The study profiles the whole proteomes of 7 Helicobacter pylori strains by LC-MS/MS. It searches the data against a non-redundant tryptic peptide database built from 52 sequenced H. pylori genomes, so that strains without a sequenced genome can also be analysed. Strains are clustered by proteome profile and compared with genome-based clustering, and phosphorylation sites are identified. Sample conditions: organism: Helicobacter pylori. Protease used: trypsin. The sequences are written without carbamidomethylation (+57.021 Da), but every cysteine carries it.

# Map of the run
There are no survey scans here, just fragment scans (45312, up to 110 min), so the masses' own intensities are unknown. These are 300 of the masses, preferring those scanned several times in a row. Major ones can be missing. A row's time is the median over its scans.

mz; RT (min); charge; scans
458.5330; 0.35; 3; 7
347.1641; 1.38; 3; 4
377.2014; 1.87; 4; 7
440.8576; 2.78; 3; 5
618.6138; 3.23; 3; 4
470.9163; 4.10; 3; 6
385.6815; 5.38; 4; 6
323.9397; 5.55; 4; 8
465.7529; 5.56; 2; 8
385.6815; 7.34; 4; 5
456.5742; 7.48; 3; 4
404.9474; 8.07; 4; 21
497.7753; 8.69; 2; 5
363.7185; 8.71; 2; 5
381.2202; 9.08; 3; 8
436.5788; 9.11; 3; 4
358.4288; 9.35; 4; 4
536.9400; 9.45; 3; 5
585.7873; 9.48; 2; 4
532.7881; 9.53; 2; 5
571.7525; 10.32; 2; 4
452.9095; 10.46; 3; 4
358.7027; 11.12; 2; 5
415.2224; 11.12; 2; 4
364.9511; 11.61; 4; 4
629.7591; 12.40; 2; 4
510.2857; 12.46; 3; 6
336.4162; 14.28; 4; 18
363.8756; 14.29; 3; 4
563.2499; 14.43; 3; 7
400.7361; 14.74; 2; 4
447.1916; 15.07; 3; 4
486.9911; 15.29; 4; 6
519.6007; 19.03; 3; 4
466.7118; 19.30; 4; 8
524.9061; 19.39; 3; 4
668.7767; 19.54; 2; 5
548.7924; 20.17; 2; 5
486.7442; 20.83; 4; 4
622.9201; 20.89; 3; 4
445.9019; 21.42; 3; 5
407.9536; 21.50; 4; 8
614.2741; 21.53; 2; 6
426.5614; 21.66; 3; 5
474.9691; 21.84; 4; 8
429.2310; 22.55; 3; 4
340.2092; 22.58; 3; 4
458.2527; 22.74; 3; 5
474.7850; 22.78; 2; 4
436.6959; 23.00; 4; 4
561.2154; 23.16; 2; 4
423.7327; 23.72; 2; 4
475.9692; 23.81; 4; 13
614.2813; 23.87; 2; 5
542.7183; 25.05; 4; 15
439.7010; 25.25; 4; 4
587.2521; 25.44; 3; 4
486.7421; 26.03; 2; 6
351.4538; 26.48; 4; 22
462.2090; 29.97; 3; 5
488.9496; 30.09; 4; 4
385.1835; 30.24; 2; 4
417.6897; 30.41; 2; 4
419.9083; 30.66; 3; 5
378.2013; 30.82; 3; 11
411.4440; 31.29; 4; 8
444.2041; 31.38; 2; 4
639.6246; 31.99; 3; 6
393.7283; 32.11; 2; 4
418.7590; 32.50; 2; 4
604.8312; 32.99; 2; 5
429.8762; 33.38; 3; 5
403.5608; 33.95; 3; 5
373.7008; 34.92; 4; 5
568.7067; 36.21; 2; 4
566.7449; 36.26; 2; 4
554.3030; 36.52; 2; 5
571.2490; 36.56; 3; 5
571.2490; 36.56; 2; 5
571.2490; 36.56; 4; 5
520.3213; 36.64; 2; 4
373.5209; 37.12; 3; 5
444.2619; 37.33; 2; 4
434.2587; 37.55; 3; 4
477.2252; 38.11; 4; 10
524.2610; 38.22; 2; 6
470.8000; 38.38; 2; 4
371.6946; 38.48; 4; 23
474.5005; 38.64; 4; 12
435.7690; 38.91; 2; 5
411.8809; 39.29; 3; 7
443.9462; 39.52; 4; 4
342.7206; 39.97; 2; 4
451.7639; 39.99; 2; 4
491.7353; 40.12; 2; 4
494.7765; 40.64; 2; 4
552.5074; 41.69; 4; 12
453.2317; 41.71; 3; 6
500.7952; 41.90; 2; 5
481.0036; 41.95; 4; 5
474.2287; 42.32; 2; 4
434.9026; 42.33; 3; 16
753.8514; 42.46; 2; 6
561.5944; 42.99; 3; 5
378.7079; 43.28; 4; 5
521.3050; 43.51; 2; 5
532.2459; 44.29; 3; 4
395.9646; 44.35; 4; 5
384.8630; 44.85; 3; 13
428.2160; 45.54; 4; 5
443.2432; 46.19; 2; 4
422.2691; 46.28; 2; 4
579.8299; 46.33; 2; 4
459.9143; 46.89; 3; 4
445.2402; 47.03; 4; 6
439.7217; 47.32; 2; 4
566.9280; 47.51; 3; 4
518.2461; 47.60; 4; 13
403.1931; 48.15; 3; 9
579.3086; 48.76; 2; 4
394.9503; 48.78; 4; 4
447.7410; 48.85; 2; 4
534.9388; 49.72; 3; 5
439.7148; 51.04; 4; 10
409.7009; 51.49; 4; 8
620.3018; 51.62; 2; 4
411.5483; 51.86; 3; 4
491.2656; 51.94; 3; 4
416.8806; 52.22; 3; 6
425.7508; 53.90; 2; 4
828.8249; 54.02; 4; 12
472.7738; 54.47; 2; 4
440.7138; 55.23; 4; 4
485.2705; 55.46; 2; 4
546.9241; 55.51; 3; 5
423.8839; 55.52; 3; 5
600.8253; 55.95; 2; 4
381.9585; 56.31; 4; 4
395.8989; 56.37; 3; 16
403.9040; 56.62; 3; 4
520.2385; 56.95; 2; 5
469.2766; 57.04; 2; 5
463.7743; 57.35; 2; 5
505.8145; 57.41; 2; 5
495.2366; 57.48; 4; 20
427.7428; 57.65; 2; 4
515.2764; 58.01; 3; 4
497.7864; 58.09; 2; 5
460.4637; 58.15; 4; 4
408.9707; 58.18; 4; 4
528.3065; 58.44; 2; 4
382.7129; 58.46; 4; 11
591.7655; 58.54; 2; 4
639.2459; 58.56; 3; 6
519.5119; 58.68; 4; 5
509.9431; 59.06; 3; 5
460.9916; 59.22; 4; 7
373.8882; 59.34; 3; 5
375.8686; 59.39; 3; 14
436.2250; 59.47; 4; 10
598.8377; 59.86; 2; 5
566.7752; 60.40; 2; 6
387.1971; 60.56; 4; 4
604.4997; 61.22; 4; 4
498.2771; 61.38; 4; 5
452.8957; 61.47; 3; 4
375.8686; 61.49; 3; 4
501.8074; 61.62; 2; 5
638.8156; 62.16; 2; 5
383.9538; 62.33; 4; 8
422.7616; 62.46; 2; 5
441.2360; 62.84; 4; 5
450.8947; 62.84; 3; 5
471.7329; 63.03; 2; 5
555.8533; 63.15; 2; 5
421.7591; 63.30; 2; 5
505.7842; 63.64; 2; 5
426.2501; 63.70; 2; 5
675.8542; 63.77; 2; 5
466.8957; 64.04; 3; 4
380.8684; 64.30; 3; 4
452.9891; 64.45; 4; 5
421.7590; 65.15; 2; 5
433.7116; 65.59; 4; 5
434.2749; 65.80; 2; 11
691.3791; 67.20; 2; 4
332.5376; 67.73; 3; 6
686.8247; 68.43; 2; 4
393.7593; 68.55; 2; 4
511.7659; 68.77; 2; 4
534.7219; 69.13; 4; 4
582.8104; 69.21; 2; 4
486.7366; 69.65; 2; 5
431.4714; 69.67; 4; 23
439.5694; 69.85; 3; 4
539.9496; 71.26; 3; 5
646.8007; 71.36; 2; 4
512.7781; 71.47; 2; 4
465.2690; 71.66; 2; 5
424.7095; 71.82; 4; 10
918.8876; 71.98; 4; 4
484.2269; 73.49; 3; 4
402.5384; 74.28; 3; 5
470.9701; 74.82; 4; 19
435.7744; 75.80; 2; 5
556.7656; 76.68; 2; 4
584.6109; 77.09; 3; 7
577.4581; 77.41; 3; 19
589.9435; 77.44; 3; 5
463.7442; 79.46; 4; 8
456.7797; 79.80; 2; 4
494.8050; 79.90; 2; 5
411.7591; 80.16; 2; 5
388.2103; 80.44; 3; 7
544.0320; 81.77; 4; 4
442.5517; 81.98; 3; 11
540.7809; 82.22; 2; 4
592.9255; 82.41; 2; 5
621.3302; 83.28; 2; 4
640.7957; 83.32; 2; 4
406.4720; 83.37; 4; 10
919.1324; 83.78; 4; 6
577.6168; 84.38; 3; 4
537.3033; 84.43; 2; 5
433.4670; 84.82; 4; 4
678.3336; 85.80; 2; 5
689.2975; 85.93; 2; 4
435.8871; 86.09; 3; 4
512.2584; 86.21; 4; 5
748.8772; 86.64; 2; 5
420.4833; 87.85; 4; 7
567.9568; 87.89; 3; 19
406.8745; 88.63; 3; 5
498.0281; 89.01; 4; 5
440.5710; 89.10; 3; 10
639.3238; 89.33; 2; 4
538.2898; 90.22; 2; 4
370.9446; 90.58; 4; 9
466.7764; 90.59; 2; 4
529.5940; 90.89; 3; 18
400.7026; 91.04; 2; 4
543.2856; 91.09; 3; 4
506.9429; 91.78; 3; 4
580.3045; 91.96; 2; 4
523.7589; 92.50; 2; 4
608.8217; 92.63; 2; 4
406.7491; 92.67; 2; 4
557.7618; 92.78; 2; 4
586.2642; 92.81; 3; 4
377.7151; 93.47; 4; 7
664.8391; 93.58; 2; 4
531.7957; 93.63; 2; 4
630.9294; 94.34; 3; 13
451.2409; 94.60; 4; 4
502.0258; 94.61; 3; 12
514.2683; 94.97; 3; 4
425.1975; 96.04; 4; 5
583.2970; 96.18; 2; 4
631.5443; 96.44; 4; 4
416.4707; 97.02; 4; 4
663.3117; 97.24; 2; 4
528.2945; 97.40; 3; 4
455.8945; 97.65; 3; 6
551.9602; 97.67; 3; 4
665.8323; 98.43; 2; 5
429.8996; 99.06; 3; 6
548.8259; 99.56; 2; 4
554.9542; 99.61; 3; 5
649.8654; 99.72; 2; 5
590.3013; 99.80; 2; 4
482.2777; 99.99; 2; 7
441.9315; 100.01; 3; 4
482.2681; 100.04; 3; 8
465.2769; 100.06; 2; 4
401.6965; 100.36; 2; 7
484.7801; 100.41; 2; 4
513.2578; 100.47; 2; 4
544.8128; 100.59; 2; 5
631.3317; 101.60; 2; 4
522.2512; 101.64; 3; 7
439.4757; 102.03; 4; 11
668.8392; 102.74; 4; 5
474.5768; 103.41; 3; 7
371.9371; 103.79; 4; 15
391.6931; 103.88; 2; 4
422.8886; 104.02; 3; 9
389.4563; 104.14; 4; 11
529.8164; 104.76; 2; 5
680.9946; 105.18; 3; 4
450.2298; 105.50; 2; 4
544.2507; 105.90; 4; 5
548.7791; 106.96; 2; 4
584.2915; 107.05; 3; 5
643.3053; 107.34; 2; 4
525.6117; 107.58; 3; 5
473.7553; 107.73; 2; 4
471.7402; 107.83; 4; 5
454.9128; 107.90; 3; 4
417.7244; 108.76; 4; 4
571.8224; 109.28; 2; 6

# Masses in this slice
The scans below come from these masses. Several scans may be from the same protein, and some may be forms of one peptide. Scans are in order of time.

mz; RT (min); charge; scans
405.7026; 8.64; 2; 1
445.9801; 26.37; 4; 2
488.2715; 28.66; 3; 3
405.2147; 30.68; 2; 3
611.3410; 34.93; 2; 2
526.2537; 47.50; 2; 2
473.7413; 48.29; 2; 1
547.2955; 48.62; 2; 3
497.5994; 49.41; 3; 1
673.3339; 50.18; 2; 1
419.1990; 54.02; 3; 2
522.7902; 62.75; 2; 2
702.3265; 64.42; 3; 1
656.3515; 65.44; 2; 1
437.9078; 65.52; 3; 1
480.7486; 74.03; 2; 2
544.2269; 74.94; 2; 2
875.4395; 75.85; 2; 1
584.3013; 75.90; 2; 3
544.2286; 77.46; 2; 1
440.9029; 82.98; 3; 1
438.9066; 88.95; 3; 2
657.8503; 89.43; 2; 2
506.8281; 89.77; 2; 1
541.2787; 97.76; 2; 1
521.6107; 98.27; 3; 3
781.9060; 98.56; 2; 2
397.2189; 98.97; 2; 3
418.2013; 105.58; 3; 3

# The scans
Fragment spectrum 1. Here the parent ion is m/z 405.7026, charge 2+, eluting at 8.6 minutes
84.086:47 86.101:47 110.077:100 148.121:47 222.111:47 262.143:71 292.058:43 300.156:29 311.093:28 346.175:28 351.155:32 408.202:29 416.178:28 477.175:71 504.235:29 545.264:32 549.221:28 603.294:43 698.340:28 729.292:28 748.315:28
Candidate: no confident match

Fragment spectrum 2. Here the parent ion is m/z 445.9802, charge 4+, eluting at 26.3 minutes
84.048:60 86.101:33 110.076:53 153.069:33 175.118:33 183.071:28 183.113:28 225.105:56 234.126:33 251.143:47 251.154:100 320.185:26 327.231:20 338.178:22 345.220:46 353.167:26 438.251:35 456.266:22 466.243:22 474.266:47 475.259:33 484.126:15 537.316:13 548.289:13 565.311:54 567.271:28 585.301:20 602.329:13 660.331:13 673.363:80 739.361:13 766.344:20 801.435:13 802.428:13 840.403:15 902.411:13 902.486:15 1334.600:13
Candidate: IHSQVEANTQAQEGLR
Conf.: very high, 99%
From: Tetratricopeptide repeat protein (EGM89_04610, A0AB74KSG5)
Assignments: y1 = 175.118, y3 = 345.220, y4 = 474.266, y5 = 602.329, y6 = 673.363, y7 = 801.435, y8 = 902.486, b2 = 251.154, b3 = 338.178, b4 = 466.243, b5 = 565.311, y5-NH3 = 585.301, b5-NH3 = 548.289, a4 = 438.251, a5 = 537.316

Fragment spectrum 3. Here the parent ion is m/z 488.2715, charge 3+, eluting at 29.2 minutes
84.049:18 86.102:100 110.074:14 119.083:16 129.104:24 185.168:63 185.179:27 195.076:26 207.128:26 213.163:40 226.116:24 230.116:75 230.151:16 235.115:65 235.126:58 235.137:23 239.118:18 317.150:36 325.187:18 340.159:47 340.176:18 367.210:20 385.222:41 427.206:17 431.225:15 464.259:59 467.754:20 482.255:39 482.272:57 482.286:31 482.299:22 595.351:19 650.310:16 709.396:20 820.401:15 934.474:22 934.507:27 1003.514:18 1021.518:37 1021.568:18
Candidate: VITQSPQNLPHTK
Conf.: very high, 99%
From: Leucine--tRNA ligase (leuS, Q9ZJ63)
Assignments: y3 = 385.222, y4 = 482.272, y5 = 595.351, y6 = 709.396, y8 = 934.507, y8++ = 467.754, b2 = 213.163, y2-H2O = 230.151, y3-H2O = 367.210, y4-H2O = 464.259, y9-H2O = 1003.514, a2 = 185.168, internal NLP = 325.187, internal PQN = 340.159, imm H = 110.074

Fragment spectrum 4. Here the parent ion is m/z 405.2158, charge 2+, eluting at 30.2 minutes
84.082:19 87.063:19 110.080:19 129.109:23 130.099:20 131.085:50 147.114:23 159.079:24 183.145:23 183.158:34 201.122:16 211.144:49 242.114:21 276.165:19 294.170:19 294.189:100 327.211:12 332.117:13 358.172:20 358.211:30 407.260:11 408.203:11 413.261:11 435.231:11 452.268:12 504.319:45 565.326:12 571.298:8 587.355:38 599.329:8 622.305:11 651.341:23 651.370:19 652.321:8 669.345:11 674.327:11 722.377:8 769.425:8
Candidate: SAM[Oxidation]PIFK
Conf.: very high, 99%
From: a variant or close relative of Triosephosphate isomerase (tpiA, A0A7K1NY68)
Assignments: y1 = 147.114, y3 = 407.260, y4 = 504.319, y5 = 651.341, y6 = 722.377, b2 = 159.079, y5-CH4SO = 587.355, b3-CH4SO = 242.114, imm K-NH3 = 84.082

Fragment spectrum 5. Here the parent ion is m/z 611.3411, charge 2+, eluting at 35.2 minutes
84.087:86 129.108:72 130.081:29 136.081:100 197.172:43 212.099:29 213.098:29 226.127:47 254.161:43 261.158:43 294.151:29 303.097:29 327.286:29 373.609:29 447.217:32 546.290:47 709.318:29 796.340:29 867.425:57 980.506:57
Candidate: KIIASYVGENK
Conf.: very high, 99%
From: Succinyl-CoA:3-ketoacid coenzyme A transferase subunit A (scoA, Q9ZLE3)
Assignments: y2 = 261.158, y4 = 447.217, y5 = 546.290, y8 = 867.425, y9 = 980.506

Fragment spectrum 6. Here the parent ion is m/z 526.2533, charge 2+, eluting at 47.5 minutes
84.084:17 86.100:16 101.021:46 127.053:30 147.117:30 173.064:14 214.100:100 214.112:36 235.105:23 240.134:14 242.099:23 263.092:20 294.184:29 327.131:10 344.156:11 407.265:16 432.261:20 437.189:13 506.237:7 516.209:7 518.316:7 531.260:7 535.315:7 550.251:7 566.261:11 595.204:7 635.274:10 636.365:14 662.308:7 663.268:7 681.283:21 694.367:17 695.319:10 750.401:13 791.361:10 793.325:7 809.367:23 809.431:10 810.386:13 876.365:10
Candidate: GDENTQIFK
Conf.: high, 90%
From: UDP-N-acetylmuramoyl-L-alanyl-D-glutamate--2,6-diaminopimelate ligase (murE, A0AAW8XCD6)
Assignments: y2 = 294.184, y3 = 407.265, y4 = 535.315, y5 = 636.365, y6 = 750.401

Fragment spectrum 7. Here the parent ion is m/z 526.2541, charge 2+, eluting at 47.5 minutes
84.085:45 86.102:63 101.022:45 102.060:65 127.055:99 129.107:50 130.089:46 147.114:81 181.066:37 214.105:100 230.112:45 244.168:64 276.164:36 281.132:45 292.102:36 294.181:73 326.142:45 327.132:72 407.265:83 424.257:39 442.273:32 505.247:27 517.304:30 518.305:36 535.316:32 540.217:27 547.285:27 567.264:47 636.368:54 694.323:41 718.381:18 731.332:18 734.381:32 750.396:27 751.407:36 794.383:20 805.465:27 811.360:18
The same precursor as scan 6 and at about the same time. The peaks in common include scan 6's y2, y3, y4 and y5.
Candidate: GDENTQIFK
Conf.: very high, 99%
From: UDP-N-acetylmuramoyl-L-alanyl-D-glutamate--2,6-diaminopimelate ligase (murE, A0AAW8XCD6)
Assignments: y1 = 147.114, y2 = 294.181, y3 = 407.265, y4 = 535.316, y5 = 636.368, y1-NH3 = 130.089, y4-NH3 = 518.305

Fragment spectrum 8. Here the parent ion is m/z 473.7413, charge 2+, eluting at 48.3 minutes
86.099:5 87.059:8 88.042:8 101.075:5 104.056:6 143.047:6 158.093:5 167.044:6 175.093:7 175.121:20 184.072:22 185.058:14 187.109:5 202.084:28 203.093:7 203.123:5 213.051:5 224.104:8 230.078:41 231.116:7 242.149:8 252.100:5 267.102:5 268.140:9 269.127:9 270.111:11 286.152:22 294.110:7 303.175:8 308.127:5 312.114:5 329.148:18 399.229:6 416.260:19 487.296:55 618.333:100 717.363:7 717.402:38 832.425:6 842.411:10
Candidate: NDVMALQR
Conf.: very high, 99%
From: Chaperone protein DnaK (dnaK, P55994)
Assignments: y1 = 175.121, y2 = 303.175, y3 = 416.260, y4 = 487.296, y5 = 618.333, y6 = 717.402, y7 = 832.425, b2 = 230.078, b3 = 329.148, y1-NH3 = 158.093, y2-NH3 = 286.152, y3-NH3 = 399.229, b2-NH3 = 213.051, b3-NH3 = 312.114, a2 = 202.084, internal VM = 231.116, internal LQ = 242.149, imm L/I = 86.099

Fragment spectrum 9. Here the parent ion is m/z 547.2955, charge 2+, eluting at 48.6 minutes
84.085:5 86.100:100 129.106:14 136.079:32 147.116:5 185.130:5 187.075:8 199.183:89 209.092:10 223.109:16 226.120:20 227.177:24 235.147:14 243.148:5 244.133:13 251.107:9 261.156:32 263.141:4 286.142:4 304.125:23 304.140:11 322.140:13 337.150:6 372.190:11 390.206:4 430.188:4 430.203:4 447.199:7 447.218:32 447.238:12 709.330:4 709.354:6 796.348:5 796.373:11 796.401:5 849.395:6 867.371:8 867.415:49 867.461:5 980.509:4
Relative to scan 5, this peptide measures about 128.09 Da lighter. Recurring here: scan 5's y2, y4, y8 and y9.
Candidate: IIASYVGENK
Conf.: very high, 99%
From: Succinyl-CoA:3-ketoacid coenzyme A transferase subunit A (scoA, Q9ZLE3)
Assignments: y1 = 147.116, y2 = 261.156, y4 = 447.218, y6 = 709.354, y7 = 796.373, y8 = 867.415, y9 = 980.509, b2 = 227.177, y2-NH3 = 244.133, y3-H2O = 372.190, y4-NH3 = 430.188, y8-H2O = 849.395, a2 = 199.183, internal IA = 185.130, internal YV-CO = 235.147, internal YV = 263.141, internal VGE = 286.142, internal ASY = 322.140, imm Y = 136.079

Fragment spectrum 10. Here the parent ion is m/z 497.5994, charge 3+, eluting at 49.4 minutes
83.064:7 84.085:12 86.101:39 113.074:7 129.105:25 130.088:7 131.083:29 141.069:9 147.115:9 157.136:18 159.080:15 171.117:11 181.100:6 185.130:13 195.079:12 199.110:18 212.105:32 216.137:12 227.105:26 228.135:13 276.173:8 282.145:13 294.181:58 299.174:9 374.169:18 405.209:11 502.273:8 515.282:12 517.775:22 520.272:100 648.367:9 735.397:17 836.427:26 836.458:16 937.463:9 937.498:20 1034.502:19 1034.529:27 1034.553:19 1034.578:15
Candidate: ASAINPTTSKPEFK
Conf.: very high, 99%
From: a variant or close relative of Leucine--tRNA ligase (leuS, Q9ZJ63)
Assignments: y1 = 147.115, y2 = 294.181, y4 = 520.272, y5 = 648.367, y6 = 735.397, y7 = 836.458, y8 = 937.498, y9 = 1034.553, y9++ = 517.775, y1-NH3 = 130.088, y3-H2O = 405.209, y4-H2O = 502.273, b3-H2O = 212.105, a2 = 131.083, internal AI = 185.130, internal IN = 228.135, internal AIN = 299.174, internal PEF = 374.169, internal PTTSK = 515.282

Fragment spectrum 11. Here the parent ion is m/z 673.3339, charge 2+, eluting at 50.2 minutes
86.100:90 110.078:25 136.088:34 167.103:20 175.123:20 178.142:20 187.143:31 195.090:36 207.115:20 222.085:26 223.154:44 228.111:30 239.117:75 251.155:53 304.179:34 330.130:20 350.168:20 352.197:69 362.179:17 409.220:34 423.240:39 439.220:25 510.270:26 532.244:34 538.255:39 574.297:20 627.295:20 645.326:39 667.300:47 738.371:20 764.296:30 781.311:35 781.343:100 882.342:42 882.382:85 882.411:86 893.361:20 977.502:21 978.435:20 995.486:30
Candidate: IHSLNNEFSER
Conf.: low, 55%
From: ATPase (ECC12_05465, A0A438PS20), if the peptide is right
Assignments: y4 = 538.255, y5 = 667.300, y6 = 781.343, b2 = 251.155, a2 = 223.154

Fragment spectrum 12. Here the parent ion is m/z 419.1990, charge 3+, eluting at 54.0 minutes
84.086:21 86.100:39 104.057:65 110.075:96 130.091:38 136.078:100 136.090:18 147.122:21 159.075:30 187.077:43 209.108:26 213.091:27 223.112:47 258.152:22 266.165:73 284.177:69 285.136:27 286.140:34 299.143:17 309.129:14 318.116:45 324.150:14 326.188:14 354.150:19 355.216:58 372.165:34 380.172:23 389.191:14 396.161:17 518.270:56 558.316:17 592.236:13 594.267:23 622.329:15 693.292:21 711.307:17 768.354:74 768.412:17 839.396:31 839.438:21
Candidate: MGEVASYYAHK
Conf.: high, 95%
From: a variant or close relative of UDP-N-acetylmuramoyl-L-alanyl-D-glutamate--2,6-diaminopimelate ligase (murE, A0AAW8XCD6)
Assignments: y2 = 284.177, y4 = 518.270, y6 = 768.354, y7 = 839.396, b3 = 318.116, internal GEV = 286.140, internal YAH = 372.165, imm Y = 136.078

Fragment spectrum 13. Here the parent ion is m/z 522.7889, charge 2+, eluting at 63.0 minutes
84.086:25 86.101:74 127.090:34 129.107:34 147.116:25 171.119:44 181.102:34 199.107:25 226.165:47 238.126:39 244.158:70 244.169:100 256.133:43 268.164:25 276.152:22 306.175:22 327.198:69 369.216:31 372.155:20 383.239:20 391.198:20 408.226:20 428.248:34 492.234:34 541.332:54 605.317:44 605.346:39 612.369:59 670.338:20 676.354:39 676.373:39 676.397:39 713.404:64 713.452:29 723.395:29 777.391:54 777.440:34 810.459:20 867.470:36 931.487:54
Candidate: IGPTALTM[Oxidation]PK
Conf.: very high, 99%
From: Malate:quinone oxidoreductase (mqo, O24913)
Assignments: y2 = 244.169, y3 = 391.198, y6 = 676.373, y9 = 931.487, b3 = 268.164, b4 = 369.216, y4-CH4SO = 428.248, y5-CH4SO = 541.332, y6-CH4SO = 612.369

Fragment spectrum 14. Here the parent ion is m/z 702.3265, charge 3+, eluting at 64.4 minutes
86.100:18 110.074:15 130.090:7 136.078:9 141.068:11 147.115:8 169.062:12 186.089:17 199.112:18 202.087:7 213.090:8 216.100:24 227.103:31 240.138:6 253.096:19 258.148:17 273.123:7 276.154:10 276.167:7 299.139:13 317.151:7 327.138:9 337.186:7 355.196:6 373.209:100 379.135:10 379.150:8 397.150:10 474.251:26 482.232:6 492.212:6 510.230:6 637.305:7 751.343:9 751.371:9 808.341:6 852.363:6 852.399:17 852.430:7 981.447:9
Candidate: ANSQTIHDGSIETNYTPEK
Conf.: very high, 99%
From: Malate:quinone oxidoreductase (mqo, O24913)
Assignments: y1 = 147.115, y2 = 276.154, y3 = 373.209, y4 = 474.251, y6 = 751.371, y7 = 852.399, y8 = 981.447, b2 = 186.089, b3 = 273.123, y2-H2O = 258.148, y3-H2O = 355.196, y8-H2O++ = 482.232, b2-NH3 = 169.062, internal SQ = 216.100, internal PE = 227.103, internal HD = 253.096, internal HDGS = 397.150, imm Y = 136.078

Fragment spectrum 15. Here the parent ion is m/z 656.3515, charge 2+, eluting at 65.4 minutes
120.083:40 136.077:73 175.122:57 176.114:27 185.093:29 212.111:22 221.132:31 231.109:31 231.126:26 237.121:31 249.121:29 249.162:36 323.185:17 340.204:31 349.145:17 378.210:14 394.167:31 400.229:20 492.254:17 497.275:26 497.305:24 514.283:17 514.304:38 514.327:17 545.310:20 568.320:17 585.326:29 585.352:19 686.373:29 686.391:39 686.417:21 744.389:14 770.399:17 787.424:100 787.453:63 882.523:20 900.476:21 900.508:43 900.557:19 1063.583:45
Candidate: FTYLTTAPNKR
Conf.: very high, 99%
From: Disulfide oxidoreductase B (DsbB-like protein) membrane protein (BCM300_00616, A0A238GUY6)
Assignments: y1 = 175.122, y4 = 514.304, y5 = 585.352, y6 = 686.391, y7 = 787.453, y9 = 1063.583, b2 = 249.121, y3-NH3 = 400.229, y4-NH3 = 497.275, y5-NH3 = 568.320, y8-H2O = 882.523, b2-H2O = 231.109, a2 = 221.132, imm F = 120.083, imm Y = 136.077

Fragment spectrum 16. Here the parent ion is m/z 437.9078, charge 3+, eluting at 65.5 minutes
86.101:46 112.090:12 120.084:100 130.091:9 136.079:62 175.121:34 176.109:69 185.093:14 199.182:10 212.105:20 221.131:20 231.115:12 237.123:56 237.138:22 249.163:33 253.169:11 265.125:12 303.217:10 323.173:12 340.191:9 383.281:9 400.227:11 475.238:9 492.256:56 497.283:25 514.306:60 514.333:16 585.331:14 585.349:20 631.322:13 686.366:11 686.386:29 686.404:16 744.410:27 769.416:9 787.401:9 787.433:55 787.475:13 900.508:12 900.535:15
Same neutral mass as scan 15, at another charge and at about the same time. Shared peaks include that scan's y1, y4, y5 and y6.
Candidate: FTYLTTAPNKR
Conf.: very high, 99%
From: Disulfide oxidoreductase B (DsbB-like protein) membrane protein (BCM300_00616, A0A238GUY6)
Assignments: y1 = 175.121, y2 = 303.217, y4 = 514.306, y5 = 585.349, y6 = 686.386, y7 = 787.433, y8 = 900.535, y3-NH3 = 400.227, y4-NH3 = 497.283, y7-H2O = 769.416, b2-H2O = 231.115, a2 = 221.131, imm F = 120.084

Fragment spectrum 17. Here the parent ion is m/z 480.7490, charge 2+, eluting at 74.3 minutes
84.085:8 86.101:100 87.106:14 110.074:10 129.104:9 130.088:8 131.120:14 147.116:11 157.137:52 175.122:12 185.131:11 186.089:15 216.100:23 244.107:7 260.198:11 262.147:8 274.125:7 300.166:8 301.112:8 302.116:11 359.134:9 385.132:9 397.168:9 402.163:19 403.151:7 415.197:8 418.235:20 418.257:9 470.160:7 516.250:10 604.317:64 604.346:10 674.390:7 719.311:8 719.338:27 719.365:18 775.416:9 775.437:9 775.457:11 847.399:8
Candidate: LQDWGVSR
Conf.: very high, 99%
From: Leucine--tRNA ligase (leuS, Q9ZJ63)
Assignments: y1 = 175.122, y2 = 262.147, y4 = 418.235, y5 = 604.317, y6 = 719.338, y7 = 847.399, y7-H2O++ = 415.197, internal DWG = 359.134

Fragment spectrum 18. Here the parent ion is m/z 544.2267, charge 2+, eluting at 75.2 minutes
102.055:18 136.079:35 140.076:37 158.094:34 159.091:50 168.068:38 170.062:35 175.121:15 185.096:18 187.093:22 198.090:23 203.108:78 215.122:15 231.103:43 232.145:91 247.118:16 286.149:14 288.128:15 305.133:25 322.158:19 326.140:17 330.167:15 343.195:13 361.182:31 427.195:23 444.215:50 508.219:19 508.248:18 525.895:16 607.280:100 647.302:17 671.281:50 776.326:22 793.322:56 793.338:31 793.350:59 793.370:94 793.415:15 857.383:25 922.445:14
Candidate: TEWYM[Oxidation]EGR
Conf.: very high, 99%
From: Small ribosomal subunit protein uS3 (rpsC, Q9ZJR9)
Assignments: y1 = 175.121, y2 = 232.145, y3 = 361.182, y4 = 508.219, y5 = 671.281, y1-NH3 = 158.094, y5-CH4SO = 607.280, imm E = 102.055, imm Y = 136.079, imm W = 159.091

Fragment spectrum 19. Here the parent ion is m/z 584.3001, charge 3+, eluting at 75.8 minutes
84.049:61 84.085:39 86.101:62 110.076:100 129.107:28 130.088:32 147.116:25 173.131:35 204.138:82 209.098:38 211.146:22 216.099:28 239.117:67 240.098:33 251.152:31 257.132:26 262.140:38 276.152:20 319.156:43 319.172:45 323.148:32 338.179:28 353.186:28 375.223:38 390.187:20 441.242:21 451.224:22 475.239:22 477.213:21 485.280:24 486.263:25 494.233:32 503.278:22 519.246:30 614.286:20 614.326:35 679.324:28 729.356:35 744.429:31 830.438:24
Candidate: NEIHANQQAIQQLDK picked at isotope +1
Conf.: high, 90%
From: Tetratricopeptide repeat protein (EGM89_04610, A0AB74KSG5)
Assignments: y1 = 147.116, y2 = 262.140, y3 = 375.223, y4 = 503.278, y6 = 744.429, b4 = 494.233, b6 = 679.324, y1-NH3 = 130.088, y4-H2O = 485.280, y4-NH3 = 486.263, y5-NH3 = 614.326, b4-NH3 = 477.213, a2 = 216.099, internal HAN = 323.148, internal QQAI = 441.242

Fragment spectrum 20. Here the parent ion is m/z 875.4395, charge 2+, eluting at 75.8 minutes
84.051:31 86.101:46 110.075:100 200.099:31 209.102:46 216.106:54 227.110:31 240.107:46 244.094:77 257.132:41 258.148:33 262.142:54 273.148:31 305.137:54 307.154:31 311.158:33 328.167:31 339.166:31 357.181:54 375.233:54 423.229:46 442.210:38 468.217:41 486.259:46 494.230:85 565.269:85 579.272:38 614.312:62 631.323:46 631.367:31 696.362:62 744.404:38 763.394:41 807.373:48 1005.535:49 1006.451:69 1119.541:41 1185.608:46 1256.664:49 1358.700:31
Candidate: NEIHANQQAIQQLDK
Conf.: very high, 99%
From: Tetratricopeptide repeat protein (EGM89_04610, A0AB74KSG5)
Assignments: y2 = 262.142, y10 = 1185.608, y11 = 1256.664, b2 = 244.094, b3 = 357.181, b4 = 494.230, b5 = 565.269, b7 = 807.373, b8++ = 468.217, b9 = 1006.451, b10 = 1119.541, y4-NH3 = 486.259, y5-NH3 = 614.312, b3-H2O = 339.166, internal HA = 209.102

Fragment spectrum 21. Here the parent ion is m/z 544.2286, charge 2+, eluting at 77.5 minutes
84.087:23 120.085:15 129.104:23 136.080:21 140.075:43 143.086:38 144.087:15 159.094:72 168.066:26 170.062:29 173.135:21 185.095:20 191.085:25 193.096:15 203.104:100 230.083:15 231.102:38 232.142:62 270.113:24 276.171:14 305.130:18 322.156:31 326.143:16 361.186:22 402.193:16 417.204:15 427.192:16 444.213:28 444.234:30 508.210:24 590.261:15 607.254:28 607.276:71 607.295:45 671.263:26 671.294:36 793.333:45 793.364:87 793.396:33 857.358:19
The same precursor as scan 18, but 2 min later. Recurring here: that scan's y2, y3, y4 and y5.
Candidate: TEWYM[Oxidation]EGR
Conf.: very high, 99%
From: Small ribosomal subunit protein uS3 (rpsC, Q9ZJR9)
Assignments: y2 = 232.142, y3 = 361.186, y4 = 508.210, y5 = 671.294, y6 = 857.358, b2 = 231.102, y6-CH4SO = 793.364, a2 = 203.104, imm W = 159.094

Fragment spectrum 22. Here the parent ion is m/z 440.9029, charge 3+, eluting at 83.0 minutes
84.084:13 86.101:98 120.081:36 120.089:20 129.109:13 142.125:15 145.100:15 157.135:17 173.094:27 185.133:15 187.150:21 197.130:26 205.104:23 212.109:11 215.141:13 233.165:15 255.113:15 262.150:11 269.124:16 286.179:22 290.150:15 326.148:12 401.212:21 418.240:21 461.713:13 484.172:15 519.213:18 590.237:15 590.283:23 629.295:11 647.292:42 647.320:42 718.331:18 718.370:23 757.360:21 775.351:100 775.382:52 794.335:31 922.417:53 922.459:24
Candidate: ITALFGAGGDRDK
Conf.: very high, 99%
From: UDP-N-acetylmuramoyl-L-alanyl-D-glutamate--2,6-diaminopimelate ligase (murE, A0AAW8XCD6)
Assignments: y3 = 418.240, y5 = 590.283, y6 = 647.320, y8 = 775.382, y9 = 922.459, y9++ = 461.713, b2 = 215.141, b3 = 286.179, y3-NH3 = 401.212, y6-H2O = 629.295, y8-H2O = 757.360, b2-H2O = 197.130, imm F = 120.081

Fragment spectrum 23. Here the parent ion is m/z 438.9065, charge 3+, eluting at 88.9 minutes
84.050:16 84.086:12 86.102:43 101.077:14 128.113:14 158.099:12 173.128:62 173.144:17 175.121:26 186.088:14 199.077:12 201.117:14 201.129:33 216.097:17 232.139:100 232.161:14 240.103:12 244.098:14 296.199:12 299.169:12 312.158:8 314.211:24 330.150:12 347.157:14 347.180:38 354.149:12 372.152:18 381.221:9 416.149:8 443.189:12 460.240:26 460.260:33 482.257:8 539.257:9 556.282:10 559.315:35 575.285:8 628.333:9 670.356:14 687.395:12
Candidate: TVLANEQVIDGR
Conf.: very high, 99%
From: Leucine--tRNA ligase (leuS, Q9ZJ63)
Assignments: y1 = 175.121, y2 = 232.139, y4 = 460.260, y5 = 559.315, y6 = 687.395, b3 = 314.211, b6 = 628.333, y3-NH3 = 330.150, y6-NH3 = 670.356, b3-H2O = 296.199, b5-NH3 = 482.257, a2 = 173.128, internal AN = 186.088, internal NEQ = 372.152, internal ANEQ = 443.189

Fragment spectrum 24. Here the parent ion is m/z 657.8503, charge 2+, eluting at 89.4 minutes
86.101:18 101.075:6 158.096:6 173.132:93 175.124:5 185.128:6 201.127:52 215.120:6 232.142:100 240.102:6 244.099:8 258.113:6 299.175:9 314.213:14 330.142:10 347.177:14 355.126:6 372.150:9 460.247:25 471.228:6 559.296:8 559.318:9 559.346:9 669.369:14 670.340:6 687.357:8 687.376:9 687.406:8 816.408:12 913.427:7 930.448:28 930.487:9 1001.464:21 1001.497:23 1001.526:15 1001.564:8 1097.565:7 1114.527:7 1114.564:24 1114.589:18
The same neutral mass as scan 23, at another charge. Recurring here: scan 23's b3, y2 and y5.
Candidate: TVLANEQVIDGR
Conf.: very high, 99%
From: Leucine--tRNA ligase (leuS, Q9ZJ63)
Assignments: y2 = 232.142, y4 = 460.247, y5 = 559.318, y6 = 687.376, y7 = 816.408, y8 = 930.448, y9 = 1001.497, y10 = 1114.589, b2 = 201.127, b3 = 314.213, y3-NH3 = 330.142, y6-H2O = 669.369, y6-NH3 = 670.340, y8-NH3 = 913.427, y10-NH3 = 1097.565, internal LA = 185.128, internal NEQ = 372.150

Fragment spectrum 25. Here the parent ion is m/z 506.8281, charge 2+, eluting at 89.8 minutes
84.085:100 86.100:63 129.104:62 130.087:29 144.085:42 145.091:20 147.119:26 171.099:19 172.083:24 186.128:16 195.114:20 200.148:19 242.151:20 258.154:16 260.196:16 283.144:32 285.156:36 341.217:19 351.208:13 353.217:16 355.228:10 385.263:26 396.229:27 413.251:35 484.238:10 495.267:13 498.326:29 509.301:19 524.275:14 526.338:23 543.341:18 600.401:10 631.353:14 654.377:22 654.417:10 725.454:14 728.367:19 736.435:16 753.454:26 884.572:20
Candidate: KGNLLQVIK
Conf.: high, 95%
From: Uridylate kinase (pyrH, P56106)
Assignments: y2 = 260.196, y5 = 600.401, y8 = 884.572, b4 = 413.251, b5 = 526.338, b7 = 753.454, y1-NH3 = 130.087, b3-NH3 = 283.144, b4-NH3 = 396.229, b5-NH3 = 509.301, b7-NH3 = 736.435, internal GNL = 285.156, internal NLL = 341.217

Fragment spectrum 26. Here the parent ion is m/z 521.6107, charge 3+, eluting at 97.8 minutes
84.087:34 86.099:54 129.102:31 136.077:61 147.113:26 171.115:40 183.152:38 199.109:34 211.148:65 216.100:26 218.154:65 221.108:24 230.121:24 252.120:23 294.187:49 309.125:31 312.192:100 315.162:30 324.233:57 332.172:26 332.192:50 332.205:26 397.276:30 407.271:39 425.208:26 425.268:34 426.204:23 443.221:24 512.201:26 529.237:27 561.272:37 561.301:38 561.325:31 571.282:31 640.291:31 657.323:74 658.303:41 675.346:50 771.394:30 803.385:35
Candidate: TPLLYGGSVNTQNAK
Conf.: very high, 99%
From: Triosephosphate isomerase (tpiA, A0A7K1NY68)
Assignments: y1 = 147.113, y3 = 332.192, y5 = 561.301, y6 = 675.346, b2 = 199.109, b3 = 312.192, b4 = 425.268, y1-H2O = 129.102, y3-NH3 = 315.162, y4-NH3 = 443.221, y6-H2O = 657.323, y6-NH3 = 658.303, y11-NH3++ = 561.272, b3-H2O = 294.187, b4-H2O = 407.271, b8-H2O = 771.394, a2 = 171.115, internal NT = 216.100, imm Y = 136.077

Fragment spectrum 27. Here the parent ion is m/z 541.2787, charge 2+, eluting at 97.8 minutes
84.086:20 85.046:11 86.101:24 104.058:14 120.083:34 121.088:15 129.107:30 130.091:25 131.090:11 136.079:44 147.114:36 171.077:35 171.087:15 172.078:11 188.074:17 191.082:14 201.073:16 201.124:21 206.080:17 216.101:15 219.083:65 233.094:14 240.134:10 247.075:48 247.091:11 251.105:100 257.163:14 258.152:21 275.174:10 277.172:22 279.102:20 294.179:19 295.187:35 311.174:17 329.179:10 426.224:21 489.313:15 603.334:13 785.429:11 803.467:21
Candidate: DYSLNTLQK
Conf.: very high, 99%
From: a variant or close relative of Disulfide oxidoreductase B (DsbB-like protein) membrane protein (BCM300_00616, A0A238GUY6)
Assignments: y1 = 147.114, y2 = 275.174, y4 = 489.313, y7 = 803.467, b2 = 279.102, y2-H2O = 257.163, a2 = 251.105, imm Y = 136.079

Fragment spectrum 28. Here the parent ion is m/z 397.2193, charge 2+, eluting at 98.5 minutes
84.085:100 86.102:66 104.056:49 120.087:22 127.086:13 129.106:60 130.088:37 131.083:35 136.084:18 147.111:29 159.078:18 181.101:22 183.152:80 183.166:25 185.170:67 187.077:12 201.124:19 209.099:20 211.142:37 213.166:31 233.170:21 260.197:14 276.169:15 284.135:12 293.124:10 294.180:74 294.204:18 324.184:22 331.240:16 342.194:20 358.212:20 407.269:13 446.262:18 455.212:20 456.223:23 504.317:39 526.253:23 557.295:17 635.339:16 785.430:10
Against scan 4, the neutral mass is about 15.99 Da lighter. Shared peaks include that scan's b2, y1, y3 and y4.
Candidate: SAMPIFK
Conf.: very high, 98%
From: a variant or close relative of Triosephosphate isomerase (tpiA, A0A7K1NY68)
Assignments: y1 = 147.111, y2 = 294.180, y3 = 407.269, y4 = 504.317, b2 = 159.078, y1-NH3 = 130.088, y2-H2O = 276.169, a2 = 131.083, internal PIF = 358.212, imm M = 104.056

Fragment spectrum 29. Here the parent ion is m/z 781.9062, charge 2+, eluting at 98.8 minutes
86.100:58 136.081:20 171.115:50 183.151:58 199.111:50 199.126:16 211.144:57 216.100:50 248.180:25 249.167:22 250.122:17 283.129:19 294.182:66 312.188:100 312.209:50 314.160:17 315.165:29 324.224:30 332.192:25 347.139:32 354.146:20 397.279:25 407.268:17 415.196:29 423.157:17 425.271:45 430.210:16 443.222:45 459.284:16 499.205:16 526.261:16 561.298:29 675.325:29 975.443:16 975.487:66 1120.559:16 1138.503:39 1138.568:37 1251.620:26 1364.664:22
Same neutral mass as scan 26, in a different charge state. Recurring here: that scan's b2, b3, b4, y3 and y5.
Candidate: TPLLYGGSVNTQNAK
Conf.: high, 90%
From: Triosephosphate isomerase (tpiA, A0A7K1NY68)
Assignments: y3 = 332.192, y5 = 561.298, y10 = 975.487, y11 = 1138.568, y12 = 1251.620, b2 = 199.111, b3 = 312.188, b4 = 425.271, y3-NH3 = 315.165, y4-NH3 = 443.222, y11-H2O = 1120.559, b3-H2O = 294.182, b4-H2O = 407.268, a2 = 171.115, a4 = 397.279, internal PL = 211.144

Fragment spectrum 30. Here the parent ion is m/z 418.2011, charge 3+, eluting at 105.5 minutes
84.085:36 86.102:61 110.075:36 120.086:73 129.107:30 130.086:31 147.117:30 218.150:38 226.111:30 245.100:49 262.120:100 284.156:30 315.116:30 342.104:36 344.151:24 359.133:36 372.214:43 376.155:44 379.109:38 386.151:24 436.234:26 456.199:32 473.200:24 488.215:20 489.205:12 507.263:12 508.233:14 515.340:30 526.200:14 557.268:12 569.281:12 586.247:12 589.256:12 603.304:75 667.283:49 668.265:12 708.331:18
Candidate: NFNPLCAM[Oxidation]AAK
Conf.: high, 90%
Other contenders: NFNPLCAMASK, very low, 5%
Another sequence also explains some of the peaks.
From: Succinyl-CoA:3-ketoacid coenzyme A transferase subunit A (scoA, Q9ZLE3)
Assignments (first sequence): y2 = 218.150, y5 = 507.263, y6 = 667.283, b2 = 262.120, b3 = 376.155, y1-NH3 = 130.086, b3-NH3 = 359.133, b5-NH3 = 569.281, internal CAM[Oxidation] = 379.109

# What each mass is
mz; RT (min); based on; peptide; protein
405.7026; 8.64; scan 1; not assigned; -
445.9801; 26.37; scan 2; IHSQVEANTQAQEGLR; Tetratricopeptide repeat protein (A0AB74KSG5)
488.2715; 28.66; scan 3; VITQSPQNLPHTK; leuS
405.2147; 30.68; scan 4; SAM[Oxidation]PIFK; a variant or close relative of tpiA
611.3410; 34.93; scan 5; KIIASYVGENK; scoA
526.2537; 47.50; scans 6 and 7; GDENTQIFK; murE
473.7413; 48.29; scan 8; NDVMALQR; dnaK
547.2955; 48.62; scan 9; IIASYVGENK; scoA
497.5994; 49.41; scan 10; ASAINPTTSKPEFK; a variant or close relative of leuS
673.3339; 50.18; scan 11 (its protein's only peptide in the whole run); IHSLNNEFSER (uncertain); ATPase (A0A438PS20), if the peptide is right (rests on one peptide)
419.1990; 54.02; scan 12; MGEVASYYAHK; a variant or close relative of murE
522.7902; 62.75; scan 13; IGPTALTM[Oxidation]PK; mqo
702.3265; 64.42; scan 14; ANSQTIHDGSIETNYTPEK; mqo
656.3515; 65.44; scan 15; FTYLTTAPNKR; Disulfide oxidoreductase B (DsbB-like protein) membrane protein (A0A238GUY6)
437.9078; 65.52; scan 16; FTYLTTAPNKR; Disulfide oxidoreductase B (DsbB-like protein) membrane protein (A0A238GUY6)
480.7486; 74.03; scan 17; LQDWGVSR; leuS
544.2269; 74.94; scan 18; TEWYM[Oxidation]EGR; rpsC
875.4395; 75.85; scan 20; NEIHANQQAIQQLDK; Tetratricopeptide repeat protein (A0AB74KSG5)
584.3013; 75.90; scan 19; NEIHANQQAIQQLDK picked at isotope +1; Tetratricopeptide repeat protein (A0AB74KSG5)
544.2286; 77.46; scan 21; TEWYM[Oxidation]EGR; rpsC
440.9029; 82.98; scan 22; ITALFGAGGDRDK; murE
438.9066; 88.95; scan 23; TVLANEQVIDGR; leuS
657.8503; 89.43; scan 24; TVLANEQVIDGR; leuS
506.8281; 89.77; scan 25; KGNLLQVIK; pyrH
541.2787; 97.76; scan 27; DYSLNTLQK; a variant or close relative of Disulfide oxidoreductase B (DsbB-like protein) membrane protein (A0A238GUY6)
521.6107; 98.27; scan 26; TPLLYGGSVNTQNAK; tpiA
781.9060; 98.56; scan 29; TPLLYGGSVNTQNAK; tpiA
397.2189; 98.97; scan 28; SAMPIFK; a variant or close relative of tpiA
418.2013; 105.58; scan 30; NFNPLCAM[Oxidation]AAK; scoA

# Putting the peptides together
- Scans 2, 19 and 20: 2 peptides of Tetratricopeptide repeat protein (EGM89_04610, A0AB74KSG5). These scans cover residues 50-65 and 115-129 of its 331 residues.
- Scans 3, 10, 17, 23 and 24: 4 peptides of Leucine--tRNA ligase (leuS, Q9ZJ63) or of its close relatives.
- Scans 4, 26, 28 and 29: 2 peptides of Triosephosphate isomerase (tpiA, A0A7K1NY68) or of its close relatives.
- Scans 5, 9 and 30: 3 peptides of Succinyl-CoA:3-ketoacid coenzyme A transferase subunit A (scoA, Q9ZLE3). These scans cover residues 72-82 and 173-183 of its 232 residues.
- Scans 6, 7, 12 and 22: 3 peptides of UDP-N-acetylmuramoyl-L-alanyl-D-glutamate--2,6-diaminopimelate ligase (murE, A0AAW8XCD6) or of its close relatives.
- Scans 13 and 14: 2 peptides of Malate:quinone oxidoreductase (mqo, O24913). These scans cover residues 50-68 and 286-295 of its 450 residues.
- Scans 15, 16 and 27: 2 peptides of Disulfide oxidoreductase B (DsbB-like protein) membrane protein (BCM300_00616, A0A238GUY6) or of its close relatives.